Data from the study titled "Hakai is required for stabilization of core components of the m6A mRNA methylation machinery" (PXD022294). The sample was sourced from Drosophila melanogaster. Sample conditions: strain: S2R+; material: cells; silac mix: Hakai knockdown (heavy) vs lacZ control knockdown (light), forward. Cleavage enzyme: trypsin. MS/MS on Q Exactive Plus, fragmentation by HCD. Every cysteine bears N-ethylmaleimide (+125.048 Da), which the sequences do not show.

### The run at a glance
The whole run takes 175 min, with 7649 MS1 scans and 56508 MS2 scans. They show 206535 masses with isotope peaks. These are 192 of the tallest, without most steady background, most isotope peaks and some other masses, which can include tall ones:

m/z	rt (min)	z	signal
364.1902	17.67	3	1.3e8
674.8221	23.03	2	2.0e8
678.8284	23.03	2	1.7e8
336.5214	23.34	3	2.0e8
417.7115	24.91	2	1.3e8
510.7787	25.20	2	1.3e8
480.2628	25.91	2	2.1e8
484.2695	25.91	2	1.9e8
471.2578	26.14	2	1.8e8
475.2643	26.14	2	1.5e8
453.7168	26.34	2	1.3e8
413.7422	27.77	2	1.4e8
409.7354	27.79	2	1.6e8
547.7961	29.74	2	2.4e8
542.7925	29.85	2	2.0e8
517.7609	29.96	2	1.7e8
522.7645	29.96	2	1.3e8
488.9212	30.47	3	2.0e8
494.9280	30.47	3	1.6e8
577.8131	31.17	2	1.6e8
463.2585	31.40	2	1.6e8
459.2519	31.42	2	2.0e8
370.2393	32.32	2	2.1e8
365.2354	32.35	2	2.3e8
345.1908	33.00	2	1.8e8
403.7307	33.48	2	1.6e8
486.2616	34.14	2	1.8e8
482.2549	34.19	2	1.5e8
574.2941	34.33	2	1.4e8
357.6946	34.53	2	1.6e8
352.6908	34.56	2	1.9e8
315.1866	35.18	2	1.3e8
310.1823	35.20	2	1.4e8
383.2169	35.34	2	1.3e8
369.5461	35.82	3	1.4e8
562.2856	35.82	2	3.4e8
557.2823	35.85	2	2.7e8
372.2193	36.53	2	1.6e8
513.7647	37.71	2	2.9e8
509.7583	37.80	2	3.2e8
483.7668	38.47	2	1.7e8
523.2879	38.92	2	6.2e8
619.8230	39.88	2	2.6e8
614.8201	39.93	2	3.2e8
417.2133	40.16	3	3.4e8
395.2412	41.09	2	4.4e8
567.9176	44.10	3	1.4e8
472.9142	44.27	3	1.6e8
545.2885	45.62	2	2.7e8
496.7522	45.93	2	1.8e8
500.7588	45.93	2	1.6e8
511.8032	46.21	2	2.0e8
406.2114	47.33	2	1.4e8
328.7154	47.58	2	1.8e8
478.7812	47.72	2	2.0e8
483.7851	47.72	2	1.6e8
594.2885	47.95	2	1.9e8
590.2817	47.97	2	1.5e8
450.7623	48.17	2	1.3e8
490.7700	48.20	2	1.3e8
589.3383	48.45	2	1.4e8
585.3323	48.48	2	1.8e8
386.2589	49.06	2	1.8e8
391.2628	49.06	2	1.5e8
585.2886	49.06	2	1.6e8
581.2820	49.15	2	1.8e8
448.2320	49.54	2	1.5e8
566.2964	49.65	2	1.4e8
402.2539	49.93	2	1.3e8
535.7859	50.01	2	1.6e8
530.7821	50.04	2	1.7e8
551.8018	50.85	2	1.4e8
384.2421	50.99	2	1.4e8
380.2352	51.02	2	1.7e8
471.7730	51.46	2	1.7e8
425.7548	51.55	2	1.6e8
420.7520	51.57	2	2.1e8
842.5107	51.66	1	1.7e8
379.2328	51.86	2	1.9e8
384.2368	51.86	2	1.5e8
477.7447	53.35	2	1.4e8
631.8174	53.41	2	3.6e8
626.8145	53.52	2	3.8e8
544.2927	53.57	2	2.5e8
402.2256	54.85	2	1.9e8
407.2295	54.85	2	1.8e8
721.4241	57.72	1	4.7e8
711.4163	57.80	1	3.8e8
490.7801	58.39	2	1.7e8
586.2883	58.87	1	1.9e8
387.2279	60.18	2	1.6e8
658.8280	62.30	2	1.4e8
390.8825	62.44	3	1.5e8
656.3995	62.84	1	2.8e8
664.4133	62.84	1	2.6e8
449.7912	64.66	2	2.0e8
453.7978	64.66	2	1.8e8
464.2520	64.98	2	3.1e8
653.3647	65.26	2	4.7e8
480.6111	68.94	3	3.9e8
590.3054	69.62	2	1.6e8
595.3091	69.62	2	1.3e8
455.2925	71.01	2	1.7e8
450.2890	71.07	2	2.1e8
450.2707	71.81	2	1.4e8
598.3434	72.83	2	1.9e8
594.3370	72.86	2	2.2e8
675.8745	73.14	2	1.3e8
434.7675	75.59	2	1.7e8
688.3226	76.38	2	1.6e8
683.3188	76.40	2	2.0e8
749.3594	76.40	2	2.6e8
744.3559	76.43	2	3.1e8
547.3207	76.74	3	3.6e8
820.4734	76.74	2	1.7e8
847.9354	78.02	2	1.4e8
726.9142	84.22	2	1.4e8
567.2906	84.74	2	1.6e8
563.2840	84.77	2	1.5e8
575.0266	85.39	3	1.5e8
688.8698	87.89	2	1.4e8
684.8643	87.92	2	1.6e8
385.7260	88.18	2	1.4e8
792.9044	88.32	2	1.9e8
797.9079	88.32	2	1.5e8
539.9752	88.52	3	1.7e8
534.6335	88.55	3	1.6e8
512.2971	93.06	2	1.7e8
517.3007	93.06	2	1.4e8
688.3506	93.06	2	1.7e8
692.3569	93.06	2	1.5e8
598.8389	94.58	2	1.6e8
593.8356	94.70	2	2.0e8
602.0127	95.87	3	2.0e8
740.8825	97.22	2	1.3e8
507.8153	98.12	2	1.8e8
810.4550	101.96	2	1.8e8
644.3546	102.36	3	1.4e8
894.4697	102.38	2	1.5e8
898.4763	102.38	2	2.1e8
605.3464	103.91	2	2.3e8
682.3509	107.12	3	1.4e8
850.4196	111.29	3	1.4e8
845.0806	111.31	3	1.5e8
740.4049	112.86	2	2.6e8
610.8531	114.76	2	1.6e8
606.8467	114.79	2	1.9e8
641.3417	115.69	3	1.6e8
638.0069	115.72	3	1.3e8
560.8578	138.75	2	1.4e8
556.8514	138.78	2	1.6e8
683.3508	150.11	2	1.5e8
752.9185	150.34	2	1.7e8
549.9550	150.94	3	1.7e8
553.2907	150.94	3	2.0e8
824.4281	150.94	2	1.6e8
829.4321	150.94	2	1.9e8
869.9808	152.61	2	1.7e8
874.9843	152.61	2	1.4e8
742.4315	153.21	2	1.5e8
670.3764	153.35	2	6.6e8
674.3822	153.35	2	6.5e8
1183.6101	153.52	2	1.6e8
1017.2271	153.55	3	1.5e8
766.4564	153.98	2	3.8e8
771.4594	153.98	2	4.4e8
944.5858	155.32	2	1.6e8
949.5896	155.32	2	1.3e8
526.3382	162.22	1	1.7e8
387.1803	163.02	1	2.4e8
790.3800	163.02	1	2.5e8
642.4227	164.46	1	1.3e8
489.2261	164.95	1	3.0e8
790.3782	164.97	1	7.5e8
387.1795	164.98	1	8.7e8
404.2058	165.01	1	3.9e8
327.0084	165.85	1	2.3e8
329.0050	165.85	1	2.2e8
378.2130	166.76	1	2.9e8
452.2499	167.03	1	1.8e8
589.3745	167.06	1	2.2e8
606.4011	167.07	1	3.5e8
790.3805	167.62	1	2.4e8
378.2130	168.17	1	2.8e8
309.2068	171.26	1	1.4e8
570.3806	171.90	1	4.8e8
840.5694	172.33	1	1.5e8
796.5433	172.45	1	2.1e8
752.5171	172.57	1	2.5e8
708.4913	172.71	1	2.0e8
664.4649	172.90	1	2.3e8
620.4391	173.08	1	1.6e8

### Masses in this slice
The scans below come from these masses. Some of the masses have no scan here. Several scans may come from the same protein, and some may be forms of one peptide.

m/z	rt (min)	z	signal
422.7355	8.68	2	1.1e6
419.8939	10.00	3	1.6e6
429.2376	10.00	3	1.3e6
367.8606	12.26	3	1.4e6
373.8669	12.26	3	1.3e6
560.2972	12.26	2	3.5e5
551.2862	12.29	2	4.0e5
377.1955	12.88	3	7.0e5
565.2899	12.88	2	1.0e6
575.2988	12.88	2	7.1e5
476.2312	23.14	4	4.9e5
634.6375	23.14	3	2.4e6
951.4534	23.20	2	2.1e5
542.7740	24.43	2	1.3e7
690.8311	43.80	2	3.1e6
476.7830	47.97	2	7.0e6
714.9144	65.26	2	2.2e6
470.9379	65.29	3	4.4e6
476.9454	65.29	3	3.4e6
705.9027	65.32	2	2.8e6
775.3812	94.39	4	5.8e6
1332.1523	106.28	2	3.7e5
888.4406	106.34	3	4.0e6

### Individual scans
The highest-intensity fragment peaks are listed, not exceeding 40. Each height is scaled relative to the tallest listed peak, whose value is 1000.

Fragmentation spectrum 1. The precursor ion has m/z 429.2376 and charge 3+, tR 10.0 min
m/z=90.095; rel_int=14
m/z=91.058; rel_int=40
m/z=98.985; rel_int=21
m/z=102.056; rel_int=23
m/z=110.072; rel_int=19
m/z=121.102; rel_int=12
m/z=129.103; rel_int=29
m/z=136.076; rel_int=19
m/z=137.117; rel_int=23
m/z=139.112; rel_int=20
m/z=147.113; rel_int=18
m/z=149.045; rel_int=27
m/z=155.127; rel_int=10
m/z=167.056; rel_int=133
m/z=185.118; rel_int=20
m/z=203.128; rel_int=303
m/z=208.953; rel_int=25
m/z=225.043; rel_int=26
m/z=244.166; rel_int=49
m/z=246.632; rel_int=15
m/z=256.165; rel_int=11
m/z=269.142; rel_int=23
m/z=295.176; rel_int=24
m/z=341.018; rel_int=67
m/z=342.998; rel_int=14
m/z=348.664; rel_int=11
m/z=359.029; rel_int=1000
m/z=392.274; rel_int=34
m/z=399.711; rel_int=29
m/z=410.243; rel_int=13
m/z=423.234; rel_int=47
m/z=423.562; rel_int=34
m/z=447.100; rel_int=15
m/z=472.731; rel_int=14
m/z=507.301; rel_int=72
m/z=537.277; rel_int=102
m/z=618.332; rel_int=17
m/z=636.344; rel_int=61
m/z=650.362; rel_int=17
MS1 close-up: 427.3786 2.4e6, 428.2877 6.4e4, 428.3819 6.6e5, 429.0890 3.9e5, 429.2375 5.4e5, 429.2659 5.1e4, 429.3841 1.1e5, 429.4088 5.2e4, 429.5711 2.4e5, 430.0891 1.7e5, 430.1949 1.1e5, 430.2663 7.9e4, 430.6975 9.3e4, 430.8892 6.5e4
Rank 1: R[Label:13C(6)15N(4)]QQNLEDAR[Label:13C(6)15N(4)]K[Label:13C(6)15N(2)] [0.99]
Fragment ions: 102.056 (imm. E) | 137.117 (y1-H2O) | 155.127 (y1) | 269.142 (b4²⁺) | 295.176 (b2) | 392.274 (y3) | 423.234 (b3) | 423.562 (precursor-NH3³⁺) | 507.301 (y4) | 537.277 (b4) | 618.332 (y5-H2O) | 636.344 (y5) | 650.362 (b5)

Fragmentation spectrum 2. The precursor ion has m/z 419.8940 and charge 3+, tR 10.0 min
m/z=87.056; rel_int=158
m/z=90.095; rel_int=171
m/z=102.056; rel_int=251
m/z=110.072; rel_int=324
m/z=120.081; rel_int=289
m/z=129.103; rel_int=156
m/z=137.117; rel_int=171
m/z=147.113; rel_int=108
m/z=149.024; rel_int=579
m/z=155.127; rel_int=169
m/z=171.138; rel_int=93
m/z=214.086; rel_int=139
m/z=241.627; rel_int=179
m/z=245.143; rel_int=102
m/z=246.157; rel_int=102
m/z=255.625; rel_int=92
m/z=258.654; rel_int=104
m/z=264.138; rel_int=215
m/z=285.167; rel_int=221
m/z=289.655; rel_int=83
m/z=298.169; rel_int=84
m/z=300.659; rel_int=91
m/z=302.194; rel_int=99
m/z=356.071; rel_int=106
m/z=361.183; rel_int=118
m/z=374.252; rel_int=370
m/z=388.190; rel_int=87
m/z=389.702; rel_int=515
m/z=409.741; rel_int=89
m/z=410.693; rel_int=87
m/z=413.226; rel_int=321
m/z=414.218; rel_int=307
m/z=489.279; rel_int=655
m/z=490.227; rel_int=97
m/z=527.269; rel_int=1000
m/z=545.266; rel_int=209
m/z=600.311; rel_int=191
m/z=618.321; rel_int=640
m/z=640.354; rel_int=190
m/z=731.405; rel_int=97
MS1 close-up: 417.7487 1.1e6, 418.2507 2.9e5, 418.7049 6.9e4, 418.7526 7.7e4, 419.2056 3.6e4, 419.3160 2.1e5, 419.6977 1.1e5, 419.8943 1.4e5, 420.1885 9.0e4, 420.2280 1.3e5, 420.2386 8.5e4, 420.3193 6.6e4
Rank 1: RQQNLEDARK [0.99]
Fragment ions: 87.056 (imm. N) | 102.056 (imm. E) | 129.103 (y1-H2O) | 147.113 (y1) | 245.143 (y4²⁺) | 255.625 (b4-NH3²⁺) | 264.138 (b4²⁺) | 285.167 (b2) | 300.659 (y5-H2O²⁺) | 374.252 (y3) | 413.226 (b3) | 414.218 (precursor-NH3³⁺) | 489.279 (y4) | 527.269 (b4) | 600.311 (y5-H2O) | 618.321 (y5) | 640.354 (b5) | 731.405 (y6)

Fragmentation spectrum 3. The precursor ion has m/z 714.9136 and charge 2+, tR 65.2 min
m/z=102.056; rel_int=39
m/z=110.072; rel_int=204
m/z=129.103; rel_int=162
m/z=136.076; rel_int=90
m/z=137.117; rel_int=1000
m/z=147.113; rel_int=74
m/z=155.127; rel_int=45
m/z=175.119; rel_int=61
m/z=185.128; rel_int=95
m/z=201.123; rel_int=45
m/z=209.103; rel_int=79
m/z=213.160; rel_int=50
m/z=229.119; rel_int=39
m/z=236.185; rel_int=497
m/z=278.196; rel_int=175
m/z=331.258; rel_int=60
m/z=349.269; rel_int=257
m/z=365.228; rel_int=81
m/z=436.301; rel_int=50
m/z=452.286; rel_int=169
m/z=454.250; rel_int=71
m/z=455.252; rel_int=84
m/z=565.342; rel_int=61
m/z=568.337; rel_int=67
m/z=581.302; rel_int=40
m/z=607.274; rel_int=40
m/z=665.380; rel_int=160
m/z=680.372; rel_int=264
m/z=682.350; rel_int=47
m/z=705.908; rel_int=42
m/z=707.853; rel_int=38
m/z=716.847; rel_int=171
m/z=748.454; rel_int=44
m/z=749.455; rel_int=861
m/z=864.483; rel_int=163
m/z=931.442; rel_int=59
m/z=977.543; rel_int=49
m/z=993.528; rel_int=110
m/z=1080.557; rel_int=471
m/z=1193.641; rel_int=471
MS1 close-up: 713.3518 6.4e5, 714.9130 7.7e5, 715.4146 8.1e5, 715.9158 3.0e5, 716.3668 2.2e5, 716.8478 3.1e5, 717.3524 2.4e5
Rank 1: VK[Label:13C(6)15N(2)]ISEDPSLPVAR[Label:13C(6)15N(4)] [0.99]
Fragment ions: 102.056 (imm. E) | 185.128 (y1) | 201.123 (internal-IS) | 236.185 (b2) | 331.258 (b3-H2O) | 349.269 (b3) | 436.301 (b4) | 452.286 (y4) | 565.342 (b5) | 665.380 (y12²⁺) | 680.372 (b6) | 705.908 (precursor-H2O²⁺) | 749.455 (y7) | 864.483 (y8) | 977.543 (b9) | 993.528 (y9) | 1080.557 (y10) | 1193.641 (y11)

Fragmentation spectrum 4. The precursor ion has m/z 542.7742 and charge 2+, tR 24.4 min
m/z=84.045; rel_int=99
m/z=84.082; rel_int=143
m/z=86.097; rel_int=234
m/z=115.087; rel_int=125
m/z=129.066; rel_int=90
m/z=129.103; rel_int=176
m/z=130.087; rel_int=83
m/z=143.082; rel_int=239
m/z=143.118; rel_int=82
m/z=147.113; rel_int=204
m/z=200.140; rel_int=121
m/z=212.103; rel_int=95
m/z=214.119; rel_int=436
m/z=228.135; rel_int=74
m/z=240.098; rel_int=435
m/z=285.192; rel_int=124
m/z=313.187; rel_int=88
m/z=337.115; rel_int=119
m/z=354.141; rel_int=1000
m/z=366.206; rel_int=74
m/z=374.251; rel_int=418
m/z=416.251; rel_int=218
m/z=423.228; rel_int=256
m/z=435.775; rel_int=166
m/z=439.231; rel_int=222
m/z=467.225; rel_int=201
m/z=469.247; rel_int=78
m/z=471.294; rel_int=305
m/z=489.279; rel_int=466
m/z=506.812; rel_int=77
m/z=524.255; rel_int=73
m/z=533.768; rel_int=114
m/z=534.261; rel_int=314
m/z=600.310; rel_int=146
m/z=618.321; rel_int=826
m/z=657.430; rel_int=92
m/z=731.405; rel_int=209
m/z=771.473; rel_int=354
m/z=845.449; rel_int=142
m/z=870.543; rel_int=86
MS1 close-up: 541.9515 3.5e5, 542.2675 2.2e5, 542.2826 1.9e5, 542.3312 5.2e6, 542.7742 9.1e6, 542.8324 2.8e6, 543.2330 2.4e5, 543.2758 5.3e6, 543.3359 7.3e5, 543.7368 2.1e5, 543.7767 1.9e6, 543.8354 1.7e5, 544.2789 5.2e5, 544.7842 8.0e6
Relative to scan 2, the neutral mass is about 173.13 Da lighter. The peaks in common include that scan's y1, y3, y4, y5 and y6. Moved by the same mass: scan 2's b3 to 240.098 (b2 here), b4 to 354.141 (b3 here), b5 to 467.225 (b4 here).
Rank 1: [Gln->pyro-Glu]-QQNLEDARK [0.99]
Fragment ions: 84.045 (a1) | 84.082 (imm. K-NH3) | 86.097 (imm. L/I) | 129.103 (y1-H2O) | 130.087 (y1-NH3) | 147.113 (y1) | 200.140 (internal-NL-CO) | 212.103 (a2) | 228.135 (internal-NL) | 240.098 (b2) | 337.115 (b3-NH3) | 354.141 (b3) | 366.206 (y6²⁺) | 374.251 (y3) | 423.228 (y7²⁺) | 439.231 (a4) | 467.225 (b4) | 489.279 (y4) | 533.768 (precursor-H2O²⁺) | 534.261 (precursor-NH3²⁺) | 600.310 (y5-H2O) | 618.321 (y5) | 731.405 (y6) | 845.449 (y7)
Probably mixed in: AAAVNIKPTAK, 2+, precursor 542.33. Ions: 143.082 (b2) | 214.119 (b3) | 313.187 (b4) | 416.251 (y4) | 657.430 (y6) | 771.473 (y7) | 870.543 (y8)

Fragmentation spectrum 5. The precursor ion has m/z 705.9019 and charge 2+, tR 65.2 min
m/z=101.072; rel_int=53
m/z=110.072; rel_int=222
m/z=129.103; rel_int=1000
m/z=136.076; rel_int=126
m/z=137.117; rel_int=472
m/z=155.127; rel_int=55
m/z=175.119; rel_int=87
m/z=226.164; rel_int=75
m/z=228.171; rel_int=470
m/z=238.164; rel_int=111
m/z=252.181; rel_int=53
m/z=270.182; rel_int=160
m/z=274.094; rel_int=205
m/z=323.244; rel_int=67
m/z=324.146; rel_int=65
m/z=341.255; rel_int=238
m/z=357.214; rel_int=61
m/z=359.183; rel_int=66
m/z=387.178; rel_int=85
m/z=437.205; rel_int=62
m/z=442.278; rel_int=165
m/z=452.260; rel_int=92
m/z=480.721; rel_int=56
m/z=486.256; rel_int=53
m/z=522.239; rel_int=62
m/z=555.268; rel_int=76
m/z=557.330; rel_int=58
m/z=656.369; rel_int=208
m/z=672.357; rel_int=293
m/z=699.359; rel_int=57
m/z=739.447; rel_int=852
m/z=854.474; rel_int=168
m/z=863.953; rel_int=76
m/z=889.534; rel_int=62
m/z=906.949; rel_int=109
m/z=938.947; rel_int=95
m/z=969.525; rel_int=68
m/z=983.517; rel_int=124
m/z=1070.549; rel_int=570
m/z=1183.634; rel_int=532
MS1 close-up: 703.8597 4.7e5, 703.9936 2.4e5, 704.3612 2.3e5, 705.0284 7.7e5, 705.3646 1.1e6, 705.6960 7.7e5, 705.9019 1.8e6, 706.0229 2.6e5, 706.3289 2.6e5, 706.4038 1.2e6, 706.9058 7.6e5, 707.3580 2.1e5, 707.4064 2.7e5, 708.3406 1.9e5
Rank 1: VKISEDPSLPVAR [0.99]
Fragment ions: 175.119 (y1) | 228.171 (b2) | 323.244 (b3-H2O) | 341.255 (b3) | 442.278 (y4) | 557.330 (b5) | 656.369 (y12²⁺) | 672.357 (b6) | 739.447 (y7) | 854.474 (y8) | 969.525 (b9) | 983.517 (y9) | 1070.549 (y10) | 1183.634 (y11)

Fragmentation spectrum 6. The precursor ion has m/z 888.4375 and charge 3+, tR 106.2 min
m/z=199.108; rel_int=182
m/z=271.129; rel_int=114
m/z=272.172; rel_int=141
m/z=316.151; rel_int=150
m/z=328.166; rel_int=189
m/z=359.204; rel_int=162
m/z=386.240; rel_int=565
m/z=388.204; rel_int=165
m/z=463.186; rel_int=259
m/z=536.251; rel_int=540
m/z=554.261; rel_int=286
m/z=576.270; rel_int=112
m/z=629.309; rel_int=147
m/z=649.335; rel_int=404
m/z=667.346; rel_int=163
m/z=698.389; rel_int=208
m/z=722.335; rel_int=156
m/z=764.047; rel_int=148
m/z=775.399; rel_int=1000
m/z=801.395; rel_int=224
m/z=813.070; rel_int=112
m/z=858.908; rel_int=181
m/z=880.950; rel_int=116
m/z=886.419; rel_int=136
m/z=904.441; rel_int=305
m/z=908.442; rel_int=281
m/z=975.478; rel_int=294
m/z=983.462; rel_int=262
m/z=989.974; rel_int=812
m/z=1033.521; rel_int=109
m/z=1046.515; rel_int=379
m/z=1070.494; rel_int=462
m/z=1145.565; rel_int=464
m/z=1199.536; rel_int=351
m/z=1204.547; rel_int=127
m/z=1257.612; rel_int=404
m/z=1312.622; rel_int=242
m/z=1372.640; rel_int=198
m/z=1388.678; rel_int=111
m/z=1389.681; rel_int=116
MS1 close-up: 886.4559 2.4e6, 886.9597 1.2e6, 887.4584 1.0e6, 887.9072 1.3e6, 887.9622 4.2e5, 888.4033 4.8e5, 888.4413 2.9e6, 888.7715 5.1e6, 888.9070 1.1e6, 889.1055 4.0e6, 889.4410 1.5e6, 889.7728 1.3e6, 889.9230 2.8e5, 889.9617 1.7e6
Rank 1: EPFPTIYVDTKDPNAAEPYEPAAK [0.99]
Fragment ions: 199.108 (a2) | 316.151 (internal-VDT) | 386.240 (y4) | 388.204 (y7²⁺) | 554.261 (b5-H2O) | 629.309 (y12²⁺) | 667.346 (b6-H2O) | 764.047 (y21³⁺) | 775.399 (y7) | 801.395 (y15²⁺) | 813.070 (y22³⁺) | 858.908 (y16²⁺) | 904.441 (y8) | 908.442 (y17²⁺) | 975.478 (y9) | 989.974 (y18²⁺) | 1046.515 (y10) | 1145.565 (y21²⁺) | 1257.612 (y12) | 1372.640 (y13) | 1388.678 (b12-H2O) | 1389.681 (b12-H2O isotope)

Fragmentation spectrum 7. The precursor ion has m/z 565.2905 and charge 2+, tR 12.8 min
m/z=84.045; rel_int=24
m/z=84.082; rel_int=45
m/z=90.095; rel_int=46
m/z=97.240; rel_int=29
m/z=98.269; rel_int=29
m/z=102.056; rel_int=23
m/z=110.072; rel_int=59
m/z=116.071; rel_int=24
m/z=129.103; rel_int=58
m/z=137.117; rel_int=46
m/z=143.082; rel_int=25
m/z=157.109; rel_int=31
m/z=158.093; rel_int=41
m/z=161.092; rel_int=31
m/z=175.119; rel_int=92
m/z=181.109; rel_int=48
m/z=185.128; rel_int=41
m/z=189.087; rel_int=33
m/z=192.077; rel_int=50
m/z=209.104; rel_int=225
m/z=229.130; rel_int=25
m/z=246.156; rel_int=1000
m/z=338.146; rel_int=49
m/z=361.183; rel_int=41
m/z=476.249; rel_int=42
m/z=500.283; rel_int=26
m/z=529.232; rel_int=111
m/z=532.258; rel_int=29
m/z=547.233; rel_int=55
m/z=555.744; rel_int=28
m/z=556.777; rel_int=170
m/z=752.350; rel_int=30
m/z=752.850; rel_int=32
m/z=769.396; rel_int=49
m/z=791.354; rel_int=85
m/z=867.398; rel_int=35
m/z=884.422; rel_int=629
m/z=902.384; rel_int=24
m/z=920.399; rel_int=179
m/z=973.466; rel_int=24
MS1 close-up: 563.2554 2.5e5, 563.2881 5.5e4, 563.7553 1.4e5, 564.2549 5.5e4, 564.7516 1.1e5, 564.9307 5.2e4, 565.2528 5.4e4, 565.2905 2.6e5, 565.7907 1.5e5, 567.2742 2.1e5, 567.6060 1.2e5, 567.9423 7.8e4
Rank 1: RQQNLEDAR [0.98]
Fragment ions: 84.045 (imm. E-H2O) | 102.056 (imm. E) | 157.109 (y1-H2O) | 158.093 (y1-NH3) | 175.119 (y1) | 229.130 (y2-NH3) | 246.156 (y2) | 361.183 (y3) | 556.777 (precursor-NH3²⁺) | 769.396 (b6) | 867.398 (b7-NH3) | 884.422 (b7) | 973.466 (y8)

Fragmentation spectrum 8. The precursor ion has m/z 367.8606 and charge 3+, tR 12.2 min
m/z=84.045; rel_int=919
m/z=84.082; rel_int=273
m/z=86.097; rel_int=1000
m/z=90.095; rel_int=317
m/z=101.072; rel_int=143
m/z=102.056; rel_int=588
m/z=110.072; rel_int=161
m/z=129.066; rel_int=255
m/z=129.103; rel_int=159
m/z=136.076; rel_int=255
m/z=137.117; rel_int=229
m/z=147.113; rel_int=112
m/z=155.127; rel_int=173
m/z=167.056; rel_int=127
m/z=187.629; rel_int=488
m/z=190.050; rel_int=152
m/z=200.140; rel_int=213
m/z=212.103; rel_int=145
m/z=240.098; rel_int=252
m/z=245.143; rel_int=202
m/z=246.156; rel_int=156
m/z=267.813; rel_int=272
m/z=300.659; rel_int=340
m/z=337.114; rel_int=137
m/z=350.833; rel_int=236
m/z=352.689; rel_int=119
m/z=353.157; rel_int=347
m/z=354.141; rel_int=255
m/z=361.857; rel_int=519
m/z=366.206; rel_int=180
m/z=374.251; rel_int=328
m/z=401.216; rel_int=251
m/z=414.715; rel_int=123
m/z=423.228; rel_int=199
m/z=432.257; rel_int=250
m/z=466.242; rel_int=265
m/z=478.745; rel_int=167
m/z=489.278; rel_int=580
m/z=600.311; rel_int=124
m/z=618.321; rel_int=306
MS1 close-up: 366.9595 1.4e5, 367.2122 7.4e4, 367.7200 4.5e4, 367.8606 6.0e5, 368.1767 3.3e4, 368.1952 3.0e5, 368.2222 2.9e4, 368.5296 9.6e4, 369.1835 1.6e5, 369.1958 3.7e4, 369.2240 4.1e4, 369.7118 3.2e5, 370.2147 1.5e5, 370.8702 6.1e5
Against scan 4, the neutral mass is about 17.03 Da heavier. Recurring here: scan 4's y1, y3, y4, y5, y6²⁺ and y7²⁺.
Rank 1: QQNLEDARK [0.99]
Fragment ions: 84.045 (imm. E-H2O) | 84.082 (imm. K-NH3) | 86.097 (imm. L/I) | 101.072 (a1) | 102.056 (imm. E) | 129.103 (y1-H2O) | 147.113 (y1) | 187.629 (y3²⁺) | 240.098 (b2-NH3) | 245.143 (y4²⁺) | 300.659 (y5-H2O²⁺) | 353.157 (b3-H2O) | 354.141 (b3-NH3) | 361.857 (precursor-H2O³⁺) | 366.206 (y6²⁺) | 374.251 (y3) | 414.715 (y7-NH3²⁺) | 423.228 (y7²⁺) | 466.242 (b4-H2O) | 478.745 (y8-NH3²⁺) | 489.278 (y4) | 600.311 (y5-H2O) | 618.321 (y5)

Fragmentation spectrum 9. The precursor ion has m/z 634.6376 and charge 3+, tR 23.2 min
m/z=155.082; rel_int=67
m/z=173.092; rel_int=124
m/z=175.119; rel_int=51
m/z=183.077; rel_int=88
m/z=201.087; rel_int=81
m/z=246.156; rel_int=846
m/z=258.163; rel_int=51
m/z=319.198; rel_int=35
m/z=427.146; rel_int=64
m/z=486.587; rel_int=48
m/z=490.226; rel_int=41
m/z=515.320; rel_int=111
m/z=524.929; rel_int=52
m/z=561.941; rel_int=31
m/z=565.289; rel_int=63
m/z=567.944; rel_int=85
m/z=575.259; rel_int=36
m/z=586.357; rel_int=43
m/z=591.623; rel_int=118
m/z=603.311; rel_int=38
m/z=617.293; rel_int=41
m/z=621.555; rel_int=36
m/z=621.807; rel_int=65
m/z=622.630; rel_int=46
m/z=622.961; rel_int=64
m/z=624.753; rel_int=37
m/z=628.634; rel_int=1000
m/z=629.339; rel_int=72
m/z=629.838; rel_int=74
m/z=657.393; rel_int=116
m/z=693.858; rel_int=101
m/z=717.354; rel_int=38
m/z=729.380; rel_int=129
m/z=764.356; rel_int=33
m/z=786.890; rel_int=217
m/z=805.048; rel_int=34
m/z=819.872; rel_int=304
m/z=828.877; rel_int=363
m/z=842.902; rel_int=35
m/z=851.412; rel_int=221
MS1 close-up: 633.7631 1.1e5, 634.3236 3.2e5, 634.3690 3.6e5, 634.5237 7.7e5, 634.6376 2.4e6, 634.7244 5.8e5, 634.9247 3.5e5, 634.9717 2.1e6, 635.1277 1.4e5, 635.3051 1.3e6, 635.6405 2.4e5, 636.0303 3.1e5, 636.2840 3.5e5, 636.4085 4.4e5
Rank 1: EAEDAEKRQQNLEDAR [0.99]
Fragment ions: 173.092 (a2) | 175.119 (y1) | 183.077 (b2-H2O) | 201.087 (b2) | 246.156 (y2) | 427.146 (b4-H2O) | 490.226 (y4) | 524.929 (y13³⁺) | 565.289 (y9²⁺) | 567.944 (y14³⁺) | 591.623 (y15³⁺) | 603.311 (y5) | 628.634 (precursor-H2O³⁺) | 629.339 (y10²⁺) | 629.838 (y10²⁺ isotope) | 693.858 (y11²⁺) | 717.354 (y6) | 729.380 (y12²⁺) | 786.890 (y13²⁺) | 819.872 (b14-H2O²⁺) | 828.877 (b14²⁺) | 842.902 (y14-NH3²⁺) | 851.412 (y14²⁺)

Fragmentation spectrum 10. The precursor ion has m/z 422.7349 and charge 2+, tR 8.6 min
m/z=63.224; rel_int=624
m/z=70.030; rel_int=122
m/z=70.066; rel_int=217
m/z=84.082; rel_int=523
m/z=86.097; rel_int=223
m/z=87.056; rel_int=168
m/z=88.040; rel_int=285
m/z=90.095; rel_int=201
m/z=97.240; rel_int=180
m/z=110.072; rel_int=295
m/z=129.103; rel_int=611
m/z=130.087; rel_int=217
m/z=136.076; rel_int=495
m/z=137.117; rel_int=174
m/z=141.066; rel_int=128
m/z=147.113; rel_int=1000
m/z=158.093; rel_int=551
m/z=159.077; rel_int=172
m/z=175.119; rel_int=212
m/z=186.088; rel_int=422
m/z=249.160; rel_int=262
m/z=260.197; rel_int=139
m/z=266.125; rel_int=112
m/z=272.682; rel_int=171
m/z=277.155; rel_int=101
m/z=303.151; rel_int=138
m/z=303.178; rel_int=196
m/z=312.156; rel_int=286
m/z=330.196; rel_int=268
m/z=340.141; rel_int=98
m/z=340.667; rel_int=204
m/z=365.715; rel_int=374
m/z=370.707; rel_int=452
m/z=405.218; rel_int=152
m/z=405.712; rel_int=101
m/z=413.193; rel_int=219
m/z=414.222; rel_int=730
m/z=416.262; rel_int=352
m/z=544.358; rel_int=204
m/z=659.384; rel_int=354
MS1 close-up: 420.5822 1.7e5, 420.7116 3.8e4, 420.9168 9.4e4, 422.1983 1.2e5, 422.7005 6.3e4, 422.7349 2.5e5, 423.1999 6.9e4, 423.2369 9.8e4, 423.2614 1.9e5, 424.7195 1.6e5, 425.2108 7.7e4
Rank 1: NADKLQR [0.99]
Fragment ions: 84.082 (imm. K-NH3) | 86.097 (imm. L/I) | 87.056 (a1) | 88.040 (imm. D) | 158.093 (a2) | 175.119 (y1) | 186.088 (b2) | 272.682 (y4²⁺) | 303.178 (y2) | 330.196 (y5²⁺) | 365.715 (y6²⁺) | 414.222 (precursor-NH3²⁺) | 416.262 (y3) | 544.358 (y4) | 659.384 (y5)

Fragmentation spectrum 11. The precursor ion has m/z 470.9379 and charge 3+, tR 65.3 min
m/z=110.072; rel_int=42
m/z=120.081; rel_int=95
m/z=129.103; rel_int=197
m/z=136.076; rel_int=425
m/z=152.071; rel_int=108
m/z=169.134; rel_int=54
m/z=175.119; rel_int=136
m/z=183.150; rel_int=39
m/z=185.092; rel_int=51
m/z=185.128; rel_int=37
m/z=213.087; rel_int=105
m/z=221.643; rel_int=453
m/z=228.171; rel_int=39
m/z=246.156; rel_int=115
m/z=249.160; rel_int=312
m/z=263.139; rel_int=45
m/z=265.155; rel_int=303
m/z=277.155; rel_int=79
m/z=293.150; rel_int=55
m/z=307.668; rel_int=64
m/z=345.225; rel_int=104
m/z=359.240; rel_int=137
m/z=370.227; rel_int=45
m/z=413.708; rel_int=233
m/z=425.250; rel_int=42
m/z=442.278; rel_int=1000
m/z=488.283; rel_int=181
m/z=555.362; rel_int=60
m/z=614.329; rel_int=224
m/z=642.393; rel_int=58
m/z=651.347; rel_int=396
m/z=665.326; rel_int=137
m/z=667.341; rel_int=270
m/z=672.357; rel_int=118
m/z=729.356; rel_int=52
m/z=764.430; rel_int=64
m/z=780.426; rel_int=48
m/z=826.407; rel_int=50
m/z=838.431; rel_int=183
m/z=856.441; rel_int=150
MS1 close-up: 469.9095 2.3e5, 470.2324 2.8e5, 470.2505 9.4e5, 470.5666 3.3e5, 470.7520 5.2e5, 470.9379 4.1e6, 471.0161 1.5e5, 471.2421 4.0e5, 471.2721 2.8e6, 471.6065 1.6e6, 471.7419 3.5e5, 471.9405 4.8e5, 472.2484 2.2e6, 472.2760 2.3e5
Same neutral mass as scan 5, at another charge and at about the same time. The peaks in common include that scan's b2, b6, y1 and y4.
Rank 1: VKISEDPSLPVAR [0.99]
Fragment ions: 175.119 (y1) | 221.643 (y4²⁺) | 228.171 (b2) | 246.156 (y2) | 345.225 (y3) | 370.227 (y7²⁺) | 425.250 (y4-NH3) | 442.278 (y4) | 555.362 (y5) | 642.393 (y6) | 672.357 (b6) | 838.431 (b8-H2O) | 856.441 (b8)

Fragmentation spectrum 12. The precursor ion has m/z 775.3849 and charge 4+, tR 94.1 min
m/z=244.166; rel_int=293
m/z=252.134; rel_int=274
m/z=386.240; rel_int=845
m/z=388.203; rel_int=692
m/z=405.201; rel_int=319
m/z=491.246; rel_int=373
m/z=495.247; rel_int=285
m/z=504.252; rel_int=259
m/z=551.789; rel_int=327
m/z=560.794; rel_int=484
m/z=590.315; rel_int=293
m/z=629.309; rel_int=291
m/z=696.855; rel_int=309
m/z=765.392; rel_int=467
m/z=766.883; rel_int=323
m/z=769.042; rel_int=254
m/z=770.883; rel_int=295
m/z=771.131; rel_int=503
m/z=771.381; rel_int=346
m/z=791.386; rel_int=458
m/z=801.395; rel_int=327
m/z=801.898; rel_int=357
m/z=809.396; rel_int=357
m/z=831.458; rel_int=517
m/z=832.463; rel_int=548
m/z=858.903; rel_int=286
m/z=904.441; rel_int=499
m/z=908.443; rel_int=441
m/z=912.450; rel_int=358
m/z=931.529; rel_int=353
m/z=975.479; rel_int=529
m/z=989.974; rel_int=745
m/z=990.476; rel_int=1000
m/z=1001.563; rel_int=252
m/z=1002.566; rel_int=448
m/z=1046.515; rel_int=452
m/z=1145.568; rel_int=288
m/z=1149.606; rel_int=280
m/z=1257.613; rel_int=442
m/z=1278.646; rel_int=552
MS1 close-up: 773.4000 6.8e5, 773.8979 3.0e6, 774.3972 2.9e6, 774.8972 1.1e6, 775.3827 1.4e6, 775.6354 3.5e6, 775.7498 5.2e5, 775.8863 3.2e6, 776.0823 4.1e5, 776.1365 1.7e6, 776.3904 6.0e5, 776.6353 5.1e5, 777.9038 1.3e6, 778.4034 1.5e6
Rank 1: no peptide assigned

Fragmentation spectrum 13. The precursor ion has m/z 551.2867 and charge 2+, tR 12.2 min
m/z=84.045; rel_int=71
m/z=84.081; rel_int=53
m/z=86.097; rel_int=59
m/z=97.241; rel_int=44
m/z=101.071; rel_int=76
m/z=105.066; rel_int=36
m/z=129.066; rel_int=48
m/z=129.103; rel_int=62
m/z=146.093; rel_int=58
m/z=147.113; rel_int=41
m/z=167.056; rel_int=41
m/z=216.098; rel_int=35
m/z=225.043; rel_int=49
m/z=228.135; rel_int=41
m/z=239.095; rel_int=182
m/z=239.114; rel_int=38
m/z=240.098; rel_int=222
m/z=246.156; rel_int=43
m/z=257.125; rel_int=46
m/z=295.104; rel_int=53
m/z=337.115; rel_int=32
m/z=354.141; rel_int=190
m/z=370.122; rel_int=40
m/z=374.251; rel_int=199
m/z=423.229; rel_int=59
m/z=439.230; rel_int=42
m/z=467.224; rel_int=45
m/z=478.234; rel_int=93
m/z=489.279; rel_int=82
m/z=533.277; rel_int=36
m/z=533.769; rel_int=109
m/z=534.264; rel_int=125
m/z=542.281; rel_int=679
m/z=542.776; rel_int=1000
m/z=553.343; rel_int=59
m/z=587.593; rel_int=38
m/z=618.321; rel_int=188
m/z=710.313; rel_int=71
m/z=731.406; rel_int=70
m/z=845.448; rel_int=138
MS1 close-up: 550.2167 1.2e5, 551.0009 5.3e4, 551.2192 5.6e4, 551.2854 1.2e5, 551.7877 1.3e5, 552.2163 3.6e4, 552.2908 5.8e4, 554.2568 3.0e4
Same neutral mass as scan 8, in a different charge state and at about the same time. Shared peaks include that scan's y1, y3, y4, y5 and y7²⁺.
Rank 1: QQNLEDARK [0.99]
Fragment ions: 84.045 (imm. E-H2O) | 84.081 (imm. K-NH3) | 86.097 (imm. L/I) | 101.071 (a1) | 129.103 (y1-H2O) | 147.113 (y1) | 228.135 (internal-NL) | 239.114 (b2-H2O) | 240.098 (b2-NH3) | 257.125 (b2) | 354.141 (b3-NH3) | 374.251 (y3) | 423.229 (y7²⁺) | 467.224 (b4-NH3) | 478.234 (b8²⁺) | 489.279 (y4) | 542.281 (precursor-H2O²⁺) | 542.776 (precursor-NH3²⁺) | 618.321 (y5) | 710.313 (b6-H2O) | 731.406 (y6) | 845.448 (y7)

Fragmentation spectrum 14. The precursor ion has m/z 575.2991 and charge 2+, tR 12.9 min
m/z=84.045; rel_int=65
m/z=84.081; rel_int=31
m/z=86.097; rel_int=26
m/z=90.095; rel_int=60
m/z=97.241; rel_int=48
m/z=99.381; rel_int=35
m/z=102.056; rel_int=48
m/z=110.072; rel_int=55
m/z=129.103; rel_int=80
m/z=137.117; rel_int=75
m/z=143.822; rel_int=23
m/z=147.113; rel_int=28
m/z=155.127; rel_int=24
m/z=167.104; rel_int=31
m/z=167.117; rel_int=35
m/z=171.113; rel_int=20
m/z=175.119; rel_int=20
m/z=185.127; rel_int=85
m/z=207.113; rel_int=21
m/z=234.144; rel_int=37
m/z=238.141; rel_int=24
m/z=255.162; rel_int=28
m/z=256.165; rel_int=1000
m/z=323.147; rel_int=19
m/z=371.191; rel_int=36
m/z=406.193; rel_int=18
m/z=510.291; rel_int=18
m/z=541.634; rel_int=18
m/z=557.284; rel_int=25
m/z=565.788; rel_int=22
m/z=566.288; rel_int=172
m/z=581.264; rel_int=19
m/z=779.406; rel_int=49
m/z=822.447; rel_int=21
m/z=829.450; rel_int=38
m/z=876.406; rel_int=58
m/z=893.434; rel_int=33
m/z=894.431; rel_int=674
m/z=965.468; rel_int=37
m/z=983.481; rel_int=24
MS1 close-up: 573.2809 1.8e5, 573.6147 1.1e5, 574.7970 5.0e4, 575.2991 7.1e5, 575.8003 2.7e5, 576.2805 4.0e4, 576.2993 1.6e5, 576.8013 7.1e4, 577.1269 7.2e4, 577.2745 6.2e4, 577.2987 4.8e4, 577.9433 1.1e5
Rank 1: R[Label:13C(6)15N(4)]QQNLEDAR[Label:13C(6)15N(4)] [0.95]
Fragment ions: 84.045 (imm. E-H2O) | 86.097 (imm. L/I) | 102.056 (imm. E) | 167.117 (y1-H2O) | 185.127 (y1) | 256.165 (y2) | 371.191 (y3) | 566.288 (precursor-H2O²⁺) | 779.406 (b6) | 894.431 (b7) | 965.468 (b8) | 983.481 (y8)

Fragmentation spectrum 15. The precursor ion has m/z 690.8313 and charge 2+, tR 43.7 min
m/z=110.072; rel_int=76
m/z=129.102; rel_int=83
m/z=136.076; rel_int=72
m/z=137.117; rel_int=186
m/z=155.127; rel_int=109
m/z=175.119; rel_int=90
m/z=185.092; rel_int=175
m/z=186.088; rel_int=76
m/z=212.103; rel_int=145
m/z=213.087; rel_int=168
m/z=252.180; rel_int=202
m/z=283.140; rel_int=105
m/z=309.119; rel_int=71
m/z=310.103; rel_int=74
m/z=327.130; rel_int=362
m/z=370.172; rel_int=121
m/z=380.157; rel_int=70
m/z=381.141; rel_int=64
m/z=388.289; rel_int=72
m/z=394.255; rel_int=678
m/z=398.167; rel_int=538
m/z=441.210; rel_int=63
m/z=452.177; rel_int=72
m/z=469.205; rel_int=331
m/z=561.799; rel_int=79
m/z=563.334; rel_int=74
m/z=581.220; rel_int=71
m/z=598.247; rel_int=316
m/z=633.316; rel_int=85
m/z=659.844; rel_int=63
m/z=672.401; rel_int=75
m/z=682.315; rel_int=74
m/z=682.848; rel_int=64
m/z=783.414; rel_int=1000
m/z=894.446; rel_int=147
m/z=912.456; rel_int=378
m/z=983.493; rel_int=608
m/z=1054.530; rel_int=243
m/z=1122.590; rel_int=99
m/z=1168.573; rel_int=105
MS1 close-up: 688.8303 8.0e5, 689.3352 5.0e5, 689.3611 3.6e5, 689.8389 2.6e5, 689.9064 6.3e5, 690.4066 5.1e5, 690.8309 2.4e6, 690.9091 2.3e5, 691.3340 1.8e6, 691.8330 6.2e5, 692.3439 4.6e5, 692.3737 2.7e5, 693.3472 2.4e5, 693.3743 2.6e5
Rank 1: DPNAAEPYEPAAK[Label:13C(6)15N(2)] [0.99]
Fragment ions: 136.076 (imm. Y) | 137.117 (y1-H2O) | 155.127 (y1) | 185.092 (a2) | 186.088 (internal-NA) | 212.103 (internal-PN) | 213.087 (b2) | 283.140 (internal-PNA) | 309.119 (b3-H2O) | 310.103 (b3-NH3) | 327.130 (b3) | 370.172 (a4) | 380.157 (b4-H2O) | 381.141 (b4-NH3) | 394.255 (y4) | 398.167 (b4) | 441.210 (a5) | 452.177 (b5-NH3) | 469.205 (b5) | 581.220 (b6-NH3) | 598.247 (b6) | 633.316 (y12²⁺) | 682.315 (precursor-NH3²⁺) | 783.414 (y7) | 894.446 (y8-H2O) | 912.456 (y8) | 983.493 (y9) | 1054.530 (y10) | 1168.573 (y11)

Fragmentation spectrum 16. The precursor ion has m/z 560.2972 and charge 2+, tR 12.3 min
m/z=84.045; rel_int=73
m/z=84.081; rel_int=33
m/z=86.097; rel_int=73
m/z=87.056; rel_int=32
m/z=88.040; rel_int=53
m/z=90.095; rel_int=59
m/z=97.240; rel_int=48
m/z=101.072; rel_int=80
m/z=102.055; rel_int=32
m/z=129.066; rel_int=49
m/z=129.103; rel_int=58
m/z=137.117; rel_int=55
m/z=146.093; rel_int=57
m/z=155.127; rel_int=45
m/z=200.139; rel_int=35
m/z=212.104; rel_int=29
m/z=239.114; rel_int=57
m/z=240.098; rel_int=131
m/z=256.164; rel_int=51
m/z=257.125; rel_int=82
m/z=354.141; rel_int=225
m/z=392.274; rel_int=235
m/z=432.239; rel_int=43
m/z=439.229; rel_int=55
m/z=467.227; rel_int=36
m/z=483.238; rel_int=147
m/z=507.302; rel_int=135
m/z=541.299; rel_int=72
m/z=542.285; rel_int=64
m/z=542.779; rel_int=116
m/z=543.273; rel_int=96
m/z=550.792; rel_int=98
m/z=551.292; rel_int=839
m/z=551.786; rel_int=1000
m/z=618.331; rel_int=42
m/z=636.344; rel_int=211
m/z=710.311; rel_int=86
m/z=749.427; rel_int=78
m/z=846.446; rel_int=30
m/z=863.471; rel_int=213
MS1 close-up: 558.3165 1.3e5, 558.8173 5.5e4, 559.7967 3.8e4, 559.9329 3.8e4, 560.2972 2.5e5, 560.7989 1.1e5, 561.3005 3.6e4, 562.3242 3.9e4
Relative to scan 1, this peptide measures about 166.11 Da lighter. Shared peaks include scan 1's y1, y3, y4 and y5. Moved by the same mass: that scan's b3 to 257.125 (b2 here).
Rank 1: QQNLEDAR[Label:13C(6)15N(4)]K[Label:13C(6)15N(2)] [0.99]
Fragment ions: 84.045 (imm. E-H2O) | 86.097 (imm. L/I) | 87.056 (imm. N) | 88.040 (imm. D) | 101.072 (a1) | 102.055 (imm. E) | 137.117 (y1-H2O) | 155.127 (y1) | 239.114 (b2-H2O) | 240.098 (b2-NH3) | 257.125 (b2) | 354.141 (b3-NH3) | 392.274 (y3) | 432.239 (y7²⁺) | 467.227 (b4-NH3) | 483.238 (b8²⁺) | 507.302 (y4) | 551.292 (precursor-H2O²⁺) | 551.786 (precursor-NH3²⁺) | 618.331 (y5-H2O) | 636.344 (y5) | 710.311 (b6-H2O) | 749.427 (y6) | 846.446 (y7-NH3) | 863.471 (y7)

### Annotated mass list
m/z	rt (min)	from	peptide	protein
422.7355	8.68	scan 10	NADKLQR	AsnRS
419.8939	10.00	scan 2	RQQNLEDARK	AsnRS
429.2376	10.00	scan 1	R[Label:13C(6)15N(4)]QQNLEDAR[Label:13C(6)15N(4)]K[Label:13C(6)15N(2)]	AsnRS
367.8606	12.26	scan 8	QQNLEDARK	AsnRS
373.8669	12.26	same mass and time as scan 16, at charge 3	QQNLEDAR[Label:13C(6)15N(4)]K[Label:13C(6)15N(2)]	AsnRS
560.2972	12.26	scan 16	QQNLEDAR[Label:13C(6)15N(4)]K[Label:13C(6)15N(2)]	AsnRS
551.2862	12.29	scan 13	QQNLEDARK	AsnRS
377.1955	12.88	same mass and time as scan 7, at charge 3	RQQNLEDAR	AsnRS
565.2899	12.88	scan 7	RQQNLEDAR	AsnRS
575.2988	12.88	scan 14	R[Label:13C(6)15N(4)]QQNLEDAR[Label:13C(6)15N(4)]	AsnRS
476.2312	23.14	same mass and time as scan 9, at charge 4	EAEDAEKRQQNLEDAR	AsnRS
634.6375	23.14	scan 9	EAEDAEKRQQNLEDAR	AsnRS
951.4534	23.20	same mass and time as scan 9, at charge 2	EAEDAEKRQQNLEDAR	AsnRS
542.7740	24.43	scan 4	[Gln->pyro-Glu]-QQNLEDARK	AsnRS
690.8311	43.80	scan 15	DPNAAEPYEPAAK[Label:13C(6)15N(2)]	AsnRS
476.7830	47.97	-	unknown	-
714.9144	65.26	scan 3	VK[Label:13C(6)15N(2)]ISEDPSLPVAR[Label:13C(6)15N(4)]	AsnRS
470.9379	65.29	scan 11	VKISEDPSLPVAR	AsnRS
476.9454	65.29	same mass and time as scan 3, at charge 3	VK[Label:13C(6)15N(2)]ISEDPSLPVAR[Label:13C(6)15N(4)]	AsnRS
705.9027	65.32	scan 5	VKISEDPSLPVAR	AsnRS
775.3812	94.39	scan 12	unknown	-
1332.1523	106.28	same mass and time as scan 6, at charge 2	EPFPTIYVDTKDPNAAEPYEPAAK	AsnRS
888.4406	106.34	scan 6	EPFPTIYVDTKDPNAAEPYEPAAK	AsnRS

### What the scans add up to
- Scans 1, 2, 3, 4, 5, 6, 7, 8, 9, 10, 11, 13, 14, 15 and 16: 8 peptides of Asparagine--tRNA ligase, cytoplasmic (AsnRS, Q9V434). These scans cover residues 47-70 and 87-123 of its 558 residues.